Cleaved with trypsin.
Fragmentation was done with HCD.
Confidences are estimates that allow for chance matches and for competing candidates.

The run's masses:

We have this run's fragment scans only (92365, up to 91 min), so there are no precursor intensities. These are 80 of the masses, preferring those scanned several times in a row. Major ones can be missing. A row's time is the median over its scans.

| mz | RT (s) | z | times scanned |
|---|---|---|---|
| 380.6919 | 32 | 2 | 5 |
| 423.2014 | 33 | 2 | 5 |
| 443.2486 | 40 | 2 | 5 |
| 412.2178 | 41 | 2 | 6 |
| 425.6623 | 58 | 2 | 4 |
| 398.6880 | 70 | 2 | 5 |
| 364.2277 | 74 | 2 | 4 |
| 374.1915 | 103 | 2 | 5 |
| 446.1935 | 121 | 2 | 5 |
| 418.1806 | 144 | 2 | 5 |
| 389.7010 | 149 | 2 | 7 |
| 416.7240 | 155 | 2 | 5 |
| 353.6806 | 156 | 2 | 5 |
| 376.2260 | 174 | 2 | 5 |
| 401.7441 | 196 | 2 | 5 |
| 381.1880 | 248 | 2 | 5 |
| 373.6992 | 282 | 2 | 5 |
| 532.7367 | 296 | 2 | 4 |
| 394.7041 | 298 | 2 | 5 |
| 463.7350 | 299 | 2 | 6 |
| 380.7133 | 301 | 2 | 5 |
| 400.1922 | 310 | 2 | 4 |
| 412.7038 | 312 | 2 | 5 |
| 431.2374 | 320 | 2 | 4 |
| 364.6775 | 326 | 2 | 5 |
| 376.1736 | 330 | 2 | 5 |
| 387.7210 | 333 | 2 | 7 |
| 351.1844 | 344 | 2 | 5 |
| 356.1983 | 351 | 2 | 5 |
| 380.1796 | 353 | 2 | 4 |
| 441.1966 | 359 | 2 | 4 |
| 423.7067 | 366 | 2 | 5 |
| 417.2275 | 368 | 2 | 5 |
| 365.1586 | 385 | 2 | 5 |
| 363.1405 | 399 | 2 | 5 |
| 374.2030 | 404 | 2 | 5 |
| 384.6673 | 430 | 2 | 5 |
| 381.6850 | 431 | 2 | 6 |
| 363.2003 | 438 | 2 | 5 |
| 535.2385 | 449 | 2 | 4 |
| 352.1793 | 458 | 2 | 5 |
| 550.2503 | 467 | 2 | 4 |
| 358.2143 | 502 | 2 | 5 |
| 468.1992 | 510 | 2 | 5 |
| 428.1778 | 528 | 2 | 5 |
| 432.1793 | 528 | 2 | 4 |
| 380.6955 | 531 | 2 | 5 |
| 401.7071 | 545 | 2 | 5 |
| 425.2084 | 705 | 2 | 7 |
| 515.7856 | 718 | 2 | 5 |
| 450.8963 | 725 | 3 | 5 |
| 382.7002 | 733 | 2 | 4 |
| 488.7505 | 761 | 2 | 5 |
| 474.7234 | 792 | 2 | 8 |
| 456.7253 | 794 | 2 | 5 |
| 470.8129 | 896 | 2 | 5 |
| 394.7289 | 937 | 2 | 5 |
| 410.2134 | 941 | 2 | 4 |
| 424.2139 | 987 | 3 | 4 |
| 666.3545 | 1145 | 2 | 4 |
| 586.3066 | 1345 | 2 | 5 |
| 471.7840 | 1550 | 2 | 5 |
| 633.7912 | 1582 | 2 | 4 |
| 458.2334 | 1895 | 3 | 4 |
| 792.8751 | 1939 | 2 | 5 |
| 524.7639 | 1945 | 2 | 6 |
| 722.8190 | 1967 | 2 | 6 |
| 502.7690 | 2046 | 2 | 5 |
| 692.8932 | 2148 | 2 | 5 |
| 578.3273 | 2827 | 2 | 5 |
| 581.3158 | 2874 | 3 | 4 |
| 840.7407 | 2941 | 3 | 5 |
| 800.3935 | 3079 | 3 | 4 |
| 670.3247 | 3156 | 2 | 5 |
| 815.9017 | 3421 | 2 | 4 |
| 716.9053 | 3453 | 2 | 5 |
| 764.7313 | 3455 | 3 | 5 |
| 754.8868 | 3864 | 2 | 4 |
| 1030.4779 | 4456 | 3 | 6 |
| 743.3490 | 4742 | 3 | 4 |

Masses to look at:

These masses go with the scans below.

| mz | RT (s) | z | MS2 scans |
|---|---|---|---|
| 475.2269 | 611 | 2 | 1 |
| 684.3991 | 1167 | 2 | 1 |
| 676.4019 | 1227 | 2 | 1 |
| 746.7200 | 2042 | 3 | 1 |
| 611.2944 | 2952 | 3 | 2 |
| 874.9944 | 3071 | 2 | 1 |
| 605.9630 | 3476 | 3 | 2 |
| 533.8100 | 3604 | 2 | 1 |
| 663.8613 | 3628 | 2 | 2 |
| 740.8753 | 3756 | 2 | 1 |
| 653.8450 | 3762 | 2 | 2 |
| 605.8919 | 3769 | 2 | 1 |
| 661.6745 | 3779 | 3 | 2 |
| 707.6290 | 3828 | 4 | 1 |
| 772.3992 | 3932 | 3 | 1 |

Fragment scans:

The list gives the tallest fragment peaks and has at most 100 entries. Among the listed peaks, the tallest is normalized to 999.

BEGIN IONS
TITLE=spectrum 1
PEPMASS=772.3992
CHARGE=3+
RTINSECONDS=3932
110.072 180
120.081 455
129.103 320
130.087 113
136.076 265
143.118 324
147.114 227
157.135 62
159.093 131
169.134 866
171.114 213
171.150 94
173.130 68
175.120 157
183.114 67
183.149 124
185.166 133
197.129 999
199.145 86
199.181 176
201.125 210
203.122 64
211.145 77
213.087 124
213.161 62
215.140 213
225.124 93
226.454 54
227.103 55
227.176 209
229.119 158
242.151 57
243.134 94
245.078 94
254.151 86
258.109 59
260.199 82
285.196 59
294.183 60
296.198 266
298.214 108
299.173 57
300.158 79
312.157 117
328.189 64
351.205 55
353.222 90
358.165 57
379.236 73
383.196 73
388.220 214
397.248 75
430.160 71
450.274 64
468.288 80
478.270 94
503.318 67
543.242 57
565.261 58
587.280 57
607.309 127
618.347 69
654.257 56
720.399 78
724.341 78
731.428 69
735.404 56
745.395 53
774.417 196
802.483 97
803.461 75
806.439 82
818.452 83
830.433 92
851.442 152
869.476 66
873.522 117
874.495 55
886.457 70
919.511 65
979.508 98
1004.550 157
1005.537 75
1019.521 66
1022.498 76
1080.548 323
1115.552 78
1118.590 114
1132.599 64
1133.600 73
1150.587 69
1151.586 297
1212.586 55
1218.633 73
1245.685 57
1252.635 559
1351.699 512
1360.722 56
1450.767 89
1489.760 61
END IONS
Identified fragments: 147.114 is y(1), 503.318 is y(4), 618.347 is y(5), 731.428 is y(6), 1004.550 is y(9), 1132.599 is y(10), 1245.685 is y(11), 1360.722 is y(12), 1489.760 is y(13), 745.395 is y(13)++, 830.433 is y(15)++, 171.114 is b(2), 129.103 is y(1)-H2O, 130.087 is y(1)-NH3, 143.118 is a(2), 1133.600 is y(10) isotope
Proposed peptide: GLIDEQGIEDLQMAALDKVEK [0.90]

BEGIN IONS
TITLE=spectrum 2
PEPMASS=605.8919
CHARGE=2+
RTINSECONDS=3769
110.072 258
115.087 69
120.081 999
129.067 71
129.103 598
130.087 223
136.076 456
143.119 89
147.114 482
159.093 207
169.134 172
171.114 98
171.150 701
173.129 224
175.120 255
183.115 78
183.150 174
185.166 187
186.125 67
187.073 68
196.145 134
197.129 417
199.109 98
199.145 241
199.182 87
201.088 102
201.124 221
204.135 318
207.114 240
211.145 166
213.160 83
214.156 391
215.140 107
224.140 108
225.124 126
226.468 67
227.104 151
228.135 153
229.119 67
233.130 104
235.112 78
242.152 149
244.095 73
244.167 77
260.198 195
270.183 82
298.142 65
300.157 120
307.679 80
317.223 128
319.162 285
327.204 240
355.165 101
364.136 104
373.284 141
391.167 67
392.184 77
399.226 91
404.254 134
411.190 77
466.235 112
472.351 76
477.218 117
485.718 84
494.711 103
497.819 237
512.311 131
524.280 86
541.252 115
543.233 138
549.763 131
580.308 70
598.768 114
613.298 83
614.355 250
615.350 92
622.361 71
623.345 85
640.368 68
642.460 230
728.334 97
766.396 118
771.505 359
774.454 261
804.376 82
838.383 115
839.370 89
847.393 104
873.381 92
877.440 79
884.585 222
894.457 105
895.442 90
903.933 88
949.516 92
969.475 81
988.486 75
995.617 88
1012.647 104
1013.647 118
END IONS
Identified fragments: 147.114 is y(1), 260.198 is y(2), 373.284 is y(3), 472.351 is y(4), 642.460 is y(6), 771.505 is y(7), 884.585 is y(8), 1012.647 is y(9), 199.145 is b(2), 327.204 is b(3), 129.103 is y(1)-H2O, 130.087 is y(1)-NH3, 995.617 is y(9)-NH3, 497.819 is y(9)-H2O++, 171.150 is a(2), 270.183 is int(GLV), 300.157 is int(IEG), 399.226 is int(EGLV), 1013.647 is y(9) isotope
Proposed peptide: VVQIEGLVILK [0.99]

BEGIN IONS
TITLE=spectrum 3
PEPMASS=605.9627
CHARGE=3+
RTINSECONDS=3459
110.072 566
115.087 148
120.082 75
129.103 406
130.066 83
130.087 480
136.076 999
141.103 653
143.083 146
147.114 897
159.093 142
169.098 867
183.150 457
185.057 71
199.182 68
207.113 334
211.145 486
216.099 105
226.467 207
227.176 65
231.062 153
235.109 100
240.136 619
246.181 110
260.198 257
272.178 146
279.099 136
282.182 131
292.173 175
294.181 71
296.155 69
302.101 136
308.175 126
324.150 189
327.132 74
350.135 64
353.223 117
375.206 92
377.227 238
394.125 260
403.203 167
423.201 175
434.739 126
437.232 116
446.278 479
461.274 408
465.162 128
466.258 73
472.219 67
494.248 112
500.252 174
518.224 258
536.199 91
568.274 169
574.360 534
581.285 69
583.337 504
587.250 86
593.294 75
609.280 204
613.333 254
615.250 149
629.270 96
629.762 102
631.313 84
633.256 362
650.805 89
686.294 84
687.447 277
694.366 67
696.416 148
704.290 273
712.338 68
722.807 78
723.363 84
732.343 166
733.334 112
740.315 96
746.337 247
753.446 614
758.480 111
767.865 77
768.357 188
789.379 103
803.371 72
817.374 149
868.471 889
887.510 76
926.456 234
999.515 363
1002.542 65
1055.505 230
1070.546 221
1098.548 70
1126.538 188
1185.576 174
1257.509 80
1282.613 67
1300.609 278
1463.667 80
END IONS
Identified fragments: 147.114 is y(1), 260.198 is y(2), 446.278 is y(3), 583.337 is y(4), 292.173 is y(4)++, 696.416 is y(5), 753.446 is y(6), 377.227 is y(6)++, 868.471 is y(7), 434.739 is y(7)++, 999.515 is y(8), 500.252 is y(8)++, 1070.546 is y(9), 1185.576 is y(10), 593.294 is y(10)++, 1300.609 is y(11), 650.805 is y(11)++, 1463.667 is y(12), 732.343 is y(12)++, 767.865 is y(13)++, 803.371 is y(14)++, 568.274 is y(15)+++, 211.145 is b(2), 282.182 is b(3), 353.223 is b(4), 631.313 is b(6), 746.337 is b(7), 817.374 is b(8), 129.103 is y(1)-H2O, 130.087 is y(1)-NH3, 1282.613 is y(11)-H2O, 183.150 is a(2), 789.379 is a(8), 115.087 is int(AA-CO), 141.103 is int(PA-CO), 143.083 is int(AA), 169.098 is int(PA), 207.113 is int(AY-CO), 231.062 is int(DD), 235.109 is int(AY), 240.136 is int(PAA), 279.099 is int(YD), 302.101 is int(DDA), 308.175 is int(GLH), 324.150 is int(HW), 350.135 is int(AYD), 394.125 is int(YDD), 423.201 is int(DGLH), 437.232 is int(LHW), 465.162 is int(AYDD), 518.224 is int(PAAYD), 633.256 is int(PAAYDD), 110.072 is Imm-H, 136.076 is Imm-Y, 159.093 is Imm-W
Proposed peptide: LPAAYDDAMDGLHWIK [0.99]

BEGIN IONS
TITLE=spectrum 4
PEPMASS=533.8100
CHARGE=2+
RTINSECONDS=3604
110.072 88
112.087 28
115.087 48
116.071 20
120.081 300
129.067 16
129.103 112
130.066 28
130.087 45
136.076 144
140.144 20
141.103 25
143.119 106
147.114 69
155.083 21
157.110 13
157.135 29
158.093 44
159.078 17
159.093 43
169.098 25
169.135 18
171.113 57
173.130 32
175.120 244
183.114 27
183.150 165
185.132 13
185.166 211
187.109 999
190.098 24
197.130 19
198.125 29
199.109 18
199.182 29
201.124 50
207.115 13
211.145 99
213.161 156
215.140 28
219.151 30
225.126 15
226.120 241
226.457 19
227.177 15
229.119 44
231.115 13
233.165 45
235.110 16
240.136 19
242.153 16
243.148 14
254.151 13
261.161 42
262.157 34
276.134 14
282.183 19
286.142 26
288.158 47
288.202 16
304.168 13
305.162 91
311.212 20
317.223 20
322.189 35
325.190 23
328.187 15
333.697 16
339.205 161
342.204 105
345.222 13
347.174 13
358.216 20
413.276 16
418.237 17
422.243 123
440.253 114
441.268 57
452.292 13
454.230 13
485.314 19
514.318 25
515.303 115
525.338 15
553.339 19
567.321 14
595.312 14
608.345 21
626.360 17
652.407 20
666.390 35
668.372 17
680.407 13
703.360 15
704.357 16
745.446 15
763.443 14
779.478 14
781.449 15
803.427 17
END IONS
Identified fragments: 187.109 is y(2), 288.158 is y(3), 626.360 is y(6), 213.161 is b(2), 342.204 is b(3), 441.268 is b(4), 666.390 is b(6), 779.478 is b(7), 169.098 is y(2)-H2O, 608.345 is y(6)-H2O, 185.166 is a(2), 413.276 is a(4), 325.190 is int(VPQ), 328.187 is int(VEV), 339.205 is int(PQL), 440.253 is int(PQLT), 454.230 is int(EVPQ)
Proposed peptide: LVEVPQLTPA [0.80]

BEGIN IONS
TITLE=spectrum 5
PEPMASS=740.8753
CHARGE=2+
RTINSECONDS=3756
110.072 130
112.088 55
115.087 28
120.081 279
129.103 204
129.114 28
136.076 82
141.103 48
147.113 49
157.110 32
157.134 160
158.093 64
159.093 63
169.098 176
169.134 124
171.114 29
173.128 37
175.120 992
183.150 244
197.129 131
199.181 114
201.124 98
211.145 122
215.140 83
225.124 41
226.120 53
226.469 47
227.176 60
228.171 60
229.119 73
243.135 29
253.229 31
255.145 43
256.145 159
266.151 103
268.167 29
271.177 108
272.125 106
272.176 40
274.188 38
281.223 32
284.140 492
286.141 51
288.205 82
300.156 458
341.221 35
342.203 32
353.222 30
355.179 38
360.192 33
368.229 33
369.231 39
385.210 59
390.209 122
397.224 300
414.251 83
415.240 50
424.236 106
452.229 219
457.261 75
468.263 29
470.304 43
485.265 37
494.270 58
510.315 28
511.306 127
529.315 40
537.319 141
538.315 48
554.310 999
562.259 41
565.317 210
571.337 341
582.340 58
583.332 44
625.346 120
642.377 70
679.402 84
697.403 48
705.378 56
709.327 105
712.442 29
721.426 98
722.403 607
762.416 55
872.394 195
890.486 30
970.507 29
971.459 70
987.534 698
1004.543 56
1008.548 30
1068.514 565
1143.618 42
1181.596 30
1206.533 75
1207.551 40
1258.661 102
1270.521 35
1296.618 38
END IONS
Identified fragments: 175.120 is y(1), 390.209 is y(4), 562.259 is y(6), 709.327 is y(7), 872.394 is y(8), 971.459 is y(9), 1068.514 is y(10), 1181.596 is y(11), 1296.618 is y(12), 300.156 is b(3), 157.110 is y(1)-H2O, 158.093 is y(1)-NH3, 157.134 is a(2), 342.203 is int(LDL), 360.192 is int(PVY), 112.088 is Imm-R-NH3, 120.081 is Imm-F, 129.114 is Imm-R, 136.076 is Imm-Y
Proposed peptide: ALDLPVYFGDAGSR [0.99]

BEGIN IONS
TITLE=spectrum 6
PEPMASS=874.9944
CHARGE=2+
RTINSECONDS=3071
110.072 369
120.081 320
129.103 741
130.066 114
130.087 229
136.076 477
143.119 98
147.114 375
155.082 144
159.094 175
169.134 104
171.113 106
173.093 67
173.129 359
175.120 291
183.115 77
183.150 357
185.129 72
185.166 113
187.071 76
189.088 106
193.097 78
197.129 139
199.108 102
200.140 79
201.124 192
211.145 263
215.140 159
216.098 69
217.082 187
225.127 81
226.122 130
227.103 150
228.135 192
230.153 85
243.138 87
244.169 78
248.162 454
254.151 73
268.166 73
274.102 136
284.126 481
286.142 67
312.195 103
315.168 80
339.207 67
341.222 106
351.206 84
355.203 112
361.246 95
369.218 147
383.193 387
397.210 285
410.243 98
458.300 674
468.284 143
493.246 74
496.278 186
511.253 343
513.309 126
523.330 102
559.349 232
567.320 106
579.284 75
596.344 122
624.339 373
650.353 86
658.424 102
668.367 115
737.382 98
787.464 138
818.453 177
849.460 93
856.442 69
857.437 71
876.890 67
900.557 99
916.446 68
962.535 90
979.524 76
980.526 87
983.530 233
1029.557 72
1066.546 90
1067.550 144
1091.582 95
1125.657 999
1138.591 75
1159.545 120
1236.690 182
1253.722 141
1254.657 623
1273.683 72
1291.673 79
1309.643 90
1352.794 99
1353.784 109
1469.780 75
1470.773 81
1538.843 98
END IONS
Identified fragments: 147.114 is y(1), 248.162 is y(2), 361.246 is y(3), 458.300 is y(4), 559.349 is y(5), 658.424 is y(6), 787.464 is y(7), 900.557 is y(8), 1125.657 is y(10), 1253.722 is y(11), 1352.794 is y(12), 1538.843 is y(14), 818.453 is y(15)++, 211.145 is b(2), 268.166 is b(3), 397.210 is b(4), 496.278 is b(5), 624.339 is b(6), 849.460 is b(8), 962.535 is b(9), 1091.582 is b(10), 129.103 is y(1)-H2O, 130.087 is y(1)-NH3, 230.153 is y(2)-H2O, 1236.690 is y(11)-NH3, 1273.683 is b(12)-H2O, 183.150 is a(2), 369.218 is a(4), 468.284 is a(5), 596.344 is a(6), 284.126 is int(PGE), 286.142 is int(GEV), 312.195 is int(TPI), 339.207 is int(PQL), 383.193 is int(PGEV), 511.253 is int(PGEVQ), 567.320 is int(PQLEV), 668.367 is int(PQLEVT)
Proposed peptide: LPGEVQPQLEVTPITK [0.99]

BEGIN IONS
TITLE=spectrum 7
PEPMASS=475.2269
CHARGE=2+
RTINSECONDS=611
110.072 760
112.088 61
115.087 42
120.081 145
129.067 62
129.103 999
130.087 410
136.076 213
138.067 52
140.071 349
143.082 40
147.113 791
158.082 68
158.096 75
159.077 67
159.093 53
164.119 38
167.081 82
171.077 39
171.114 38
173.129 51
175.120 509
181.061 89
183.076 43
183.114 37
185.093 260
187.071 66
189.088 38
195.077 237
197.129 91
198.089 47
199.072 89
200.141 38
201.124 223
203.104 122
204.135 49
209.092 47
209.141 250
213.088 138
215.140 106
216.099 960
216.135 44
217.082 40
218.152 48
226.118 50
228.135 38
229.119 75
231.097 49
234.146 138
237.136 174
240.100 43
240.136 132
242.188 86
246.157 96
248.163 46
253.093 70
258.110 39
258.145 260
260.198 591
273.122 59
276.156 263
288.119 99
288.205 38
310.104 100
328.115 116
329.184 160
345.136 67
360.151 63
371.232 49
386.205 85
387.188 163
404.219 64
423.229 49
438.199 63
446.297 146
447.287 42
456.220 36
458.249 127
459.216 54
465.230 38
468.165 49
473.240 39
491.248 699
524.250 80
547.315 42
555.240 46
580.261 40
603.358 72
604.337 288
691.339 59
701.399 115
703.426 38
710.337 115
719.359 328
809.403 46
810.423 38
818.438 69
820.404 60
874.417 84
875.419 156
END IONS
Identified fragments: 147.113 is y(1), 276.156 is y(2), 404.219 is y(3), 491.248 is y(4), 604.337 is y(5), 719.359 is y(6), 820.404 is y(7), 231.097 is b(2), 459.216 is b(4), 129.103 is y(1)-H2O, 130.087 is y(1)-NH3, 258.145 is y(2)-H2O, 386.205 is y(3)-H2O, 387.188 is y(3)-NH3, 473.240 is y(4)-H2O, 213.088 is b(2)-H2O, 328.115 is b(3)-H2O, 203.104 is a(2), 329.184 is int(LSQ)
Proposed peptide: ETDLSQEK [0.99]

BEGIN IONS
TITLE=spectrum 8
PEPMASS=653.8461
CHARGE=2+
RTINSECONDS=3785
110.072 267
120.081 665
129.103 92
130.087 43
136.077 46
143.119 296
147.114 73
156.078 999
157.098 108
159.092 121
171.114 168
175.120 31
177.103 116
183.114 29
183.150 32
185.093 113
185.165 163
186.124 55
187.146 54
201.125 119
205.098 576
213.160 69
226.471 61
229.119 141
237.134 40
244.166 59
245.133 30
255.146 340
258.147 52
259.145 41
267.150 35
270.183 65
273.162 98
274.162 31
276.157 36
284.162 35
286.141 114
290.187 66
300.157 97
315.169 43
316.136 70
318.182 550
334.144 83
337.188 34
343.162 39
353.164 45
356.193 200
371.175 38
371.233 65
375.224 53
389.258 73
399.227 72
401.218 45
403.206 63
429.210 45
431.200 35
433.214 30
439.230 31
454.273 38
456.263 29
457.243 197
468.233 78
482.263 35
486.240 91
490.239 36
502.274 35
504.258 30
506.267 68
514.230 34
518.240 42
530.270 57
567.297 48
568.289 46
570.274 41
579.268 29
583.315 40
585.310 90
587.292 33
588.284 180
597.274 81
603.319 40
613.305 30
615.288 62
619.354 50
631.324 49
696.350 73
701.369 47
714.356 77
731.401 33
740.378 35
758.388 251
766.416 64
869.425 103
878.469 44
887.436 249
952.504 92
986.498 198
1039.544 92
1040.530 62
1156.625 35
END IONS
Identified fragments: 147.114 is y(1), 276.157 is y(2), 375.224 is y(3), 506.267 is y(4), 619.354 is y(5), 766.416 is y(6), 952.504 is y(7), 1039.544 is y(8), 171.114 is b(2), 129.103 is y(1)-H2O, 130.087 is y(1)-NH3, 258.147 is y(2)-H2O, 468.233 is y(7)-NH3++, 337.188 is b(4)-H2O, 143.119 is a(2), 120.081 is Imm-F, 159.092 is Imm-W
Proposed peptide: AVPSWFIMVEK [0.99]

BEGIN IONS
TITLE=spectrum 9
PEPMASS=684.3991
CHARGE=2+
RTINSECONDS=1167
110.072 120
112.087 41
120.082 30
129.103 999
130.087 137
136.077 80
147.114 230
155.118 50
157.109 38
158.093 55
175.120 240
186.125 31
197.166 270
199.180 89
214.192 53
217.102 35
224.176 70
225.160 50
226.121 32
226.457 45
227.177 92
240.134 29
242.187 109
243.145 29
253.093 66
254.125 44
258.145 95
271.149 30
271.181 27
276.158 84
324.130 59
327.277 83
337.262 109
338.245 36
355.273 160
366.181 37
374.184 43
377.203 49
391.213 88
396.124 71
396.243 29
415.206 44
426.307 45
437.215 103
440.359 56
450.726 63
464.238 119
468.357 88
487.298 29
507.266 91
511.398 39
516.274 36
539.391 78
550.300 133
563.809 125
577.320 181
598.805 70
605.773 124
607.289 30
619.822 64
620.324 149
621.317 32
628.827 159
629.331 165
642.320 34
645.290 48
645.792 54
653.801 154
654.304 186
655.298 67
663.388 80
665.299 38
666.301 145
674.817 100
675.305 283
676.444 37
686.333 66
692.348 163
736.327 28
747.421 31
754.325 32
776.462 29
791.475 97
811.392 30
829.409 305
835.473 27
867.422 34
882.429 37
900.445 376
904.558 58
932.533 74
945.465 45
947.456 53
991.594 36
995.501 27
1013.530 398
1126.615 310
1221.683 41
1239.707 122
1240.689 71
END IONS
Identified fragments: no ion series assigned
Proposed peptide: none found

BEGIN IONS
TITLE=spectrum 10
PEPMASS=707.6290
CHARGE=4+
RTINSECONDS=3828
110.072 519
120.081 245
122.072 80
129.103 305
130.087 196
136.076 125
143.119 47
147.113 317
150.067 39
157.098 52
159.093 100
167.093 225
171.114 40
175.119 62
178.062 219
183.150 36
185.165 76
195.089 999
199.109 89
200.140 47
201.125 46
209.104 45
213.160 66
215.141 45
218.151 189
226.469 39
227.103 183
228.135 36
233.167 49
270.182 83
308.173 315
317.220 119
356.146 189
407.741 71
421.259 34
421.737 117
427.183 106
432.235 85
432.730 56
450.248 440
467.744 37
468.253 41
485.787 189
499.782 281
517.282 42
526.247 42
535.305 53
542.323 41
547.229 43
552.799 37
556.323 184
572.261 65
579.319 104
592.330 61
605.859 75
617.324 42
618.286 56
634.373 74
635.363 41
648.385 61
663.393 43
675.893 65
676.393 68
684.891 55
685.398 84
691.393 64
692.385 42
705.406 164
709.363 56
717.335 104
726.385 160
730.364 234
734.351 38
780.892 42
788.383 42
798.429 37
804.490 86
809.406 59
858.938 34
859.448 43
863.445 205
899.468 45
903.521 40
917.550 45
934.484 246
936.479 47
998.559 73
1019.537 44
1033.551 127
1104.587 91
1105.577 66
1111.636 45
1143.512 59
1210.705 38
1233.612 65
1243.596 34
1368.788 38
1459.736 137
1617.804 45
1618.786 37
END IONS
Identified fragments: 147.113 is y(1), 218.151 is y(2), 317.220 is y(3), 579.319 is y(5), 726.385 is y(6), 863.445 is y(7), 934.484 is y(8), 467.744 is y(8)++, 1033.551 is y(9), 517.282 is y(9)++, 1104.587 is y(10), 552.799 is y(10)++, 617.324 is y(11)++, 1459.736 is y(13), 730.364 is y(13)++, 780.892 is y(14)++, 1617.804 is y(15), 809.406 is y(15)++, 858.938 is y(16)++, 195.089 is b(2), 308.173 is b(3), 421.259 is b(4), 535.305 is b(5), 648.385 is b(6), 705.406 is b(7), 421.737 is b(8)++, 450.248 is b(9)++, 998.559 is b(10), 499.782 is b(10)++, 1111.636 is b(11), 556.323 is b(11)++, 1210.705 is b(12), 605.859 is b(12)++, 634.373 is b(13)++, 1368.788 is b(14), 684.891 is b(14)++, 129.103 is y(1)-H2O, 130.087 is y(1)-NH3, 200.140 is y(2)-H2O, 201.125 is y(2)-NH3, 709.363 is y(6)-NH3, 675.893 is b(14)-H2O++, 167.093 is a(2), 143.119 is int(LG-CO), 157.098 is int(GV), 171.114 is int(LG), 185.165 is int(VL-CO), 199.109 is int(TP), 209.104 is int(AH), 213.160 is int(VL), 227.103 is int(PE), 228.135 is int(LN), 270.182 is int(GVL), 356.146 is int(PEE), 427.183 is int(PEEA), 547.229 is int(HFFD), 110.072 is Imm-H, 120.081 is Imm-F, 676.393 is b(14)-H2O++ isotope, 685.398 is b(14)++ isotope, 859.448 is y(16)++ isotope
Proposed peptide: GHILNLGHGVLVGTPEEAVAHFFDVAK [0.99]

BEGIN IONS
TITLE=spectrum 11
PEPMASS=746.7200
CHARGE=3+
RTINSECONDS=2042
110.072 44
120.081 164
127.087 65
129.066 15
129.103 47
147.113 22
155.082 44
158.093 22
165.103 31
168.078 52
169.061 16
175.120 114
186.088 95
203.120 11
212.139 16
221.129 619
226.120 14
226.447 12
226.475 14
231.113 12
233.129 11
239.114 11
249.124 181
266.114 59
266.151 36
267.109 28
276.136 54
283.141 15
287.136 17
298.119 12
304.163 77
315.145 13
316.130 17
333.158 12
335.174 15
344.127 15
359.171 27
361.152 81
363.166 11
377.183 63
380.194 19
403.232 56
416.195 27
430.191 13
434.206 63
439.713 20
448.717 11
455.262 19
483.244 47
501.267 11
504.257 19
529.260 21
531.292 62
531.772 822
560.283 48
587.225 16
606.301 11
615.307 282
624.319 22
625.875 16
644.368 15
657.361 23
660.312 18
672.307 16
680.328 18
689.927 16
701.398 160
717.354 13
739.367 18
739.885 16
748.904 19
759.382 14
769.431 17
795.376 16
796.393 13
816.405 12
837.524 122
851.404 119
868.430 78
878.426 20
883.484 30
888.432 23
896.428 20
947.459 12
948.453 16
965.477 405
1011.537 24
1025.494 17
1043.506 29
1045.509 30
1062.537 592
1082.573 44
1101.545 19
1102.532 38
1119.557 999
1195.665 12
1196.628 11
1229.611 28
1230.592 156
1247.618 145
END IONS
Identified fragments: 147.113 is y(1), 455.262 is y(4), 769.431 is y(7), 883.484 is y(8), 1011.537 is y(9), 1082.573 is y(10), 1195.665 is y(11), 267.109 is b(2), 380.194 is b(3), 624.319 is b(5), 795.376 is b(7), 896.428 is b(8), 448.717 is b(8)++, 1043.506 is b(9), 129.103 is y(1)-H2O, 606.301 is b(5)-H2O, 878.426 is b(8)-H2O, 439.713 is b(8)-H2O++, 1025.494 is b(9)-H2O, 239.114 is a(2), 110.072 is Imm-H, 120.081 is Imm-F
Proposed peptide: HELMLGNTFIAQNSARPPNK [0.90]

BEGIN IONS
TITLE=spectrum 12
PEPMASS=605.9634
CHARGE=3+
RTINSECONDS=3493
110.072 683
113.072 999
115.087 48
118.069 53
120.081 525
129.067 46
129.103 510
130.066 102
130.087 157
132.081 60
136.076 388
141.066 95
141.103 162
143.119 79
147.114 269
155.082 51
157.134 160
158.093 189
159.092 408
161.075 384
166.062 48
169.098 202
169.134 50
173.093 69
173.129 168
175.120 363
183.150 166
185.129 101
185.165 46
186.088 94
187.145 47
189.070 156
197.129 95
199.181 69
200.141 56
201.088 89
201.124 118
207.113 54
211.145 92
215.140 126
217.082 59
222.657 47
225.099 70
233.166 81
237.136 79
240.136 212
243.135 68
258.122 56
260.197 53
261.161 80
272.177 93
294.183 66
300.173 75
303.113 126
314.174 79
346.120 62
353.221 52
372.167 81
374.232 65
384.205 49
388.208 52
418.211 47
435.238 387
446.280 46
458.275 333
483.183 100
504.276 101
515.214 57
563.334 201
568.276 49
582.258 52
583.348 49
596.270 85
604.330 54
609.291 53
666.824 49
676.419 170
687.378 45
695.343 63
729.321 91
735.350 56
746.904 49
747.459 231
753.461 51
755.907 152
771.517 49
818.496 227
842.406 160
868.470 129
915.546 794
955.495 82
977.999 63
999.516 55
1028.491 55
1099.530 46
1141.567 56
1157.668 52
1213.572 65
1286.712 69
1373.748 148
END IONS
Same precursor as scan 3. Shared peaks include that scan's b(2), b(4), y(1), y(2), y(3), y(7) and y(8).
Identified fragments: 147.114 is y(1), 260.197 is y(2), 446.280 is y(3), 868.470 is y(7), 999.516 is y(8), 211.145 is b(2), 353.221 is b(4), 129.103 is y(1)-H2O, 130.087 is y(1)-NH3, 183.150 is a(2), 110.072 is Imm-H, 136.076 is Imm-Y, 159.092 is Imm-W
Proposed peptide: LPAAYDDAMDGLHWIK [0.90]

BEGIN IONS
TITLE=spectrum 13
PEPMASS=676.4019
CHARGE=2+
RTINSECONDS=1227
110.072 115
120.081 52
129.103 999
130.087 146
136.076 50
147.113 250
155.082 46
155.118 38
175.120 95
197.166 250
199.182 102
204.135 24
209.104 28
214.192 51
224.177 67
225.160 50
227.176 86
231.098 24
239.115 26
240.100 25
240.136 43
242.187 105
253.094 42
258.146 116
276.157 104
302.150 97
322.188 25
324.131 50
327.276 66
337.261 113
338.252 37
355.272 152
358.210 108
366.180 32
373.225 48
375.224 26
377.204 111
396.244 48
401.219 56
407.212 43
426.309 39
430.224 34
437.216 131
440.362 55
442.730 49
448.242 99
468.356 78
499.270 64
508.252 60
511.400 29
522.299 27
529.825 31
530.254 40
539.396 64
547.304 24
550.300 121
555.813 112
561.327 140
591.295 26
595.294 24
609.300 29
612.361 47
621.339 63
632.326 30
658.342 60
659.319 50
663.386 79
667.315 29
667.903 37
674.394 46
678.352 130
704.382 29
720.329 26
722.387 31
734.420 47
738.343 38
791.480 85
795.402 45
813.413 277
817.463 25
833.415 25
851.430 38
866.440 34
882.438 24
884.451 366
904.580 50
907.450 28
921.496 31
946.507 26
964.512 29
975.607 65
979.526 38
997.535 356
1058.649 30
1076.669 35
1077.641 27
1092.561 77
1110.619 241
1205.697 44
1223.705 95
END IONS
Identified fragments: 147.113 is y(1), 276.157 is y(2), 377.204 is y(3), 448.242 is y(4), 561.327 is y(5), 813.413 is y(7), 407.212 is y(7)++, 884.451 is y(8), 442.730 is y(8)++, 997.535 is y(9), 499.270 is y(9)++, 1110.619 is y(10), 555.813 is y(10)++, 1223.705 is y(11), 612.361 is y(11)++, 242.187 is b(2), 355.272 is b(3), 468.356 is b(4), 539.396 is b(5), 791.480 is b(7), 396.244 is b(7)++, 975.607 is b(9), 1205.697 is b(11), 129.103 is y(1)-H2O, 130.087 is y(1)-NH3, 258.146 is y(2)-H2O, 658.342 is y(6)-H2O, 795.402 is y(7)-H2O, 866.440 is y(8)-H2O, 979.526 is y(9)-H2O, 547.304 is y(10)-NH3++, 224.177 is b(2)-H2O, 225.160 is b(2)-NH3, 337.261 is b(3)-H2O, 1058.649 is b(10)-H2O, 529.825 is b(10)-H2O++, 214.192 is a(2), 327.276 is a(3), 440.362 is a(4), 511.400 is a(5), 199.182 is int(LI-CO), 209.104 is int(AH), 227.176 is int(LI), 231.098 is int(TE), 253.094 is int(HD), 322.188 is int(LAH), 324.131 is int(AHD), 366.180 is int(HDI), 437.216 is int(LAHD), 110.072 is Imm-H
Proposed peptide: KLILAHDIATEK [0.99]

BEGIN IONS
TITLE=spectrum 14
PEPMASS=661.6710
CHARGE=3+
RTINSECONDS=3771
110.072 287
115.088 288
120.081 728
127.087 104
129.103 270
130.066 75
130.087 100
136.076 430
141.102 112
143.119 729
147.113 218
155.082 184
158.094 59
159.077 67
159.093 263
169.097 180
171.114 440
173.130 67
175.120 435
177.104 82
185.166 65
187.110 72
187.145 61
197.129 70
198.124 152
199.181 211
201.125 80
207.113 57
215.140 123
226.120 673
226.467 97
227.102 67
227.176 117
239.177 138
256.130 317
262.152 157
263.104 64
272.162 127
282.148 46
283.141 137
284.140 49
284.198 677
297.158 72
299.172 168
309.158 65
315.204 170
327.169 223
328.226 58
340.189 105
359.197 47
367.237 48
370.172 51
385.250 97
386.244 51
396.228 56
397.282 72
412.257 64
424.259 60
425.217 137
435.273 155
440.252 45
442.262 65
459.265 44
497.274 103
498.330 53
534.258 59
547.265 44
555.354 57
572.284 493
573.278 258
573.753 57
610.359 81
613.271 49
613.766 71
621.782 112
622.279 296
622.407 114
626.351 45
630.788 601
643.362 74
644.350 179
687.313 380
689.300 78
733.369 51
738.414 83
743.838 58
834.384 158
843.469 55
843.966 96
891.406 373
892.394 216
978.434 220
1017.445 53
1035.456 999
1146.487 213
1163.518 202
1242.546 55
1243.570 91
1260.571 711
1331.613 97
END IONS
Identified fragments: 175.120 is y(1), 262.152 is y(2), 425.217 is y(3), 572.284 is y(4), 687.313 is y(5), 834.384 is y(6), 891.406 is y(7), 978.434 is y(8), 1035.456 is y(9), 1163.518 is y(10), 1260.571 is y(11), 630.788 is y(11)++, 1331.613 is y(12), 171.114 is b(2), 284.198 is b(3), 397.282 is b(4), 498.330 is b(5), 555.354 is b(6), 158.094 is y(1)-NH3, 1017.445 is y(9)-H2O, 1146.487 is y(10)-NH3, 573.753 is y(10)-NH3++, 1242.546 is y(11)-H2O, 621.782 is y(11)-H2O++, 622.279 is y(11)-NH3++, 143.119 is a(2), 127.087 is int(GP-CO), 141.102 is int(PA-CO), 155.082 is int(GP), 159.077 is int(TG), 169.097 is int(PA), 187.145 is int(IT-CO), 197.129 is int(IT-H2O), 198.124 is int(PQ-CO), 199.181 is int(II-CO), 215.140 is int(IT), 226.120 is int(PQ), 227.176 is int(II), 256.130 is int(TGP), 263.104 is int(FD), 272.162 is int(ITG), 283.141 is int(PQG), 297.158 is int(APQ), 327.169 is int(TGPA), 328.226 is int(IIT), 370.172 is int(PQGS), 120.081 is Imm-F, 136.076 is Imm-Y
Proposed peptide: GIIITGPAPQGSGFDFYSR [0.99]

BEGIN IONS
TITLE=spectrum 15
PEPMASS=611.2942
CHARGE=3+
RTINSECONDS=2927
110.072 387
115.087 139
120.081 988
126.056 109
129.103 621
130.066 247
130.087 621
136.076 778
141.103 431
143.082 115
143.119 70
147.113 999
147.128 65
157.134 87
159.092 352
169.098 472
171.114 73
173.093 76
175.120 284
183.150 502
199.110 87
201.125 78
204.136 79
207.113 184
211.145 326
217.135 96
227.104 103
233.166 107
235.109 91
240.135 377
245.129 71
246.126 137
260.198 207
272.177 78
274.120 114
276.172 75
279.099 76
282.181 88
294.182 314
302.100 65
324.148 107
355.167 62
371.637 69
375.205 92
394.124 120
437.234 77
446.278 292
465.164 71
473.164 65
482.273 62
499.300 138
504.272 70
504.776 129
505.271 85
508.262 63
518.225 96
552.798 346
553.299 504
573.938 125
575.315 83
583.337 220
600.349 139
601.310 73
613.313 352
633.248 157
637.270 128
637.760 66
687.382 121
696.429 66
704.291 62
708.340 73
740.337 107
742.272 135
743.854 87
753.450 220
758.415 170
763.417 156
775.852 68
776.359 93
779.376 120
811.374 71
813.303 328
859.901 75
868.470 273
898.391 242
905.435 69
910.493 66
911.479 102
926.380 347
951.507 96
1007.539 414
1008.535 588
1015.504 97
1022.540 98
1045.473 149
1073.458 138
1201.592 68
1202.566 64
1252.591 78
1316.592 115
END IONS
Compared with scan 12, the neutral mass is about 15.99 Da heavier. Shared peaks include scan 12's b(2), y(1), y(2), y(3) and y(7). Moved by the same mass: that scan's y(8) to 1015.504.
Identified fragments: 147.113 is y(1), 260.198 is y(2), 446.278 is y(3), 583.337 is y(4), 696.429 is y(5), 753.450 is y(6), 868.470 is y(7), 1015.504 is y(8), 508.262 is y(8)++, 1316.592 is y(11), 740.337 is y(12)++, 775.852 is y(13)++, 811.374 is y(14)++, 859.901 is y(15)++, 211.145 is b(2), 282.181 is b(3), 129.103 is y(1)-H2O, 130.087 is y(1)-NH3, 951.507 is y(8)-CH4SO, 1022.540 is y(9)-CH4SO, 708.340 is y(12)-CH4SO++, 743.854 is y(13)-CH4SO++, 779.376 is y(14)-CH4SO++, 183.150 is a(2), 240.135 is int(PAA), 302.100 is int(DDA), 394.124 is int(YDD), 437.234 is int(LHW), 465.164 is int(AYDD), 518.225 is int(PAAYD), 110.072 is Imm-H, 136.076 is Imm-Y, 159.092 is Imm-W, 776.359 is y(13)++ isotope
Proposed peptide: LPAAYDDAM[+15.9949]DGLHWIK [0.99]

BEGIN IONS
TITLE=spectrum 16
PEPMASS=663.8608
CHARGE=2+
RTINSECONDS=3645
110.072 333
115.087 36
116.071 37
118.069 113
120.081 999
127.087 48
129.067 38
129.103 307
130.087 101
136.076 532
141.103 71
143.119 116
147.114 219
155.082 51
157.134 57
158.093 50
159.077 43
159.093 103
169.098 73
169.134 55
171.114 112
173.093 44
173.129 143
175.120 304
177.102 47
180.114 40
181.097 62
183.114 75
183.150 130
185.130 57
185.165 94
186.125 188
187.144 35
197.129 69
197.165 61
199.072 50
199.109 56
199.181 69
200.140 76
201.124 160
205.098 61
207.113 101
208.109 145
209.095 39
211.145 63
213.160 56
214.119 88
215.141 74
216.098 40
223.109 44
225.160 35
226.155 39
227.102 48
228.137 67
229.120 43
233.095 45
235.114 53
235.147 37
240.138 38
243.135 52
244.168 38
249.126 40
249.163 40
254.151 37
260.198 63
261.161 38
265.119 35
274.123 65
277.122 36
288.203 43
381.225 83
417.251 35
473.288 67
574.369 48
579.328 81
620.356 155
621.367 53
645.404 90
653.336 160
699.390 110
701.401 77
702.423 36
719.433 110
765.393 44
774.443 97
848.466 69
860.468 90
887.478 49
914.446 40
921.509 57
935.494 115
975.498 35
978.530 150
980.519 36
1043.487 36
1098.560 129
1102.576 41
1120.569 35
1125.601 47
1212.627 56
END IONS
Identified fragments: 147.114 is y(1), 260.198 is y(2), 774.443 is y(7), 921.509 is y(8), 978.530 is y(9), 1125.601 is y(10), 1212.627 is y(11), 201.124 is b(2), 129.103 is y(1)-H2O, 130.087 is y(1)-NH3, 183.114 is b(2)-H2O, 173.129 is a(2), 120.081 is Imm-F
Proposed peptide: ISFGFEASNILK via the M+1 peak [0.99]

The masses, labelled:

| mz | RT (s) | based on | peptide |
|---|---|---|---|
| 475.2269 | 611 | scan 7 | ETDLSQEK |
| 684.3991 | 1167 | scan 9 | unlabelled |
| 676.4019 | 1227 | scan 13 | KLILAHDIATEK |
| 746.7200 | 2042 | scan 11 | HELMLGNTFIAQNSARPPNK |
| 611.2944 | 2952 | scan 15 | LPAAYDDAM[+15.9949]DGLHWIK |
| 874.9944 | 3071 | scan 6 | LPGEVQPQLEVTPITK |
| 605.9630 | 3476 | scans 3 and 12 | LPAAYDDAMDGLHWIK |
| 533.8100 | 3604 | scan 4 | LVEVPQLTPA (uncertain) |
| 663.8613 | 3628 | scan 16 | ISFGFEASNILK via the M+1 peak |
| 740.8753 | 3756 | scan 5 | ALDLPVYFGDAGSR |
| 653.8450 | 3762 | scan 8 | AVPSWFIMVEK |
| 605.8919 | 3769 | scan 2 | VVQIEGLVILK |
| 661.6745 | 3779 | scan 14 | GIIITGPAPQGSGFDFYSR |
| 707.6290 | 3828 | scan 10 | GHILNLGHGVLVGTPEEAVAHFFDVAK |
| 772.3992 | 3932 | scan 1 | GLIDEQGIEDLQMAALDKVEK |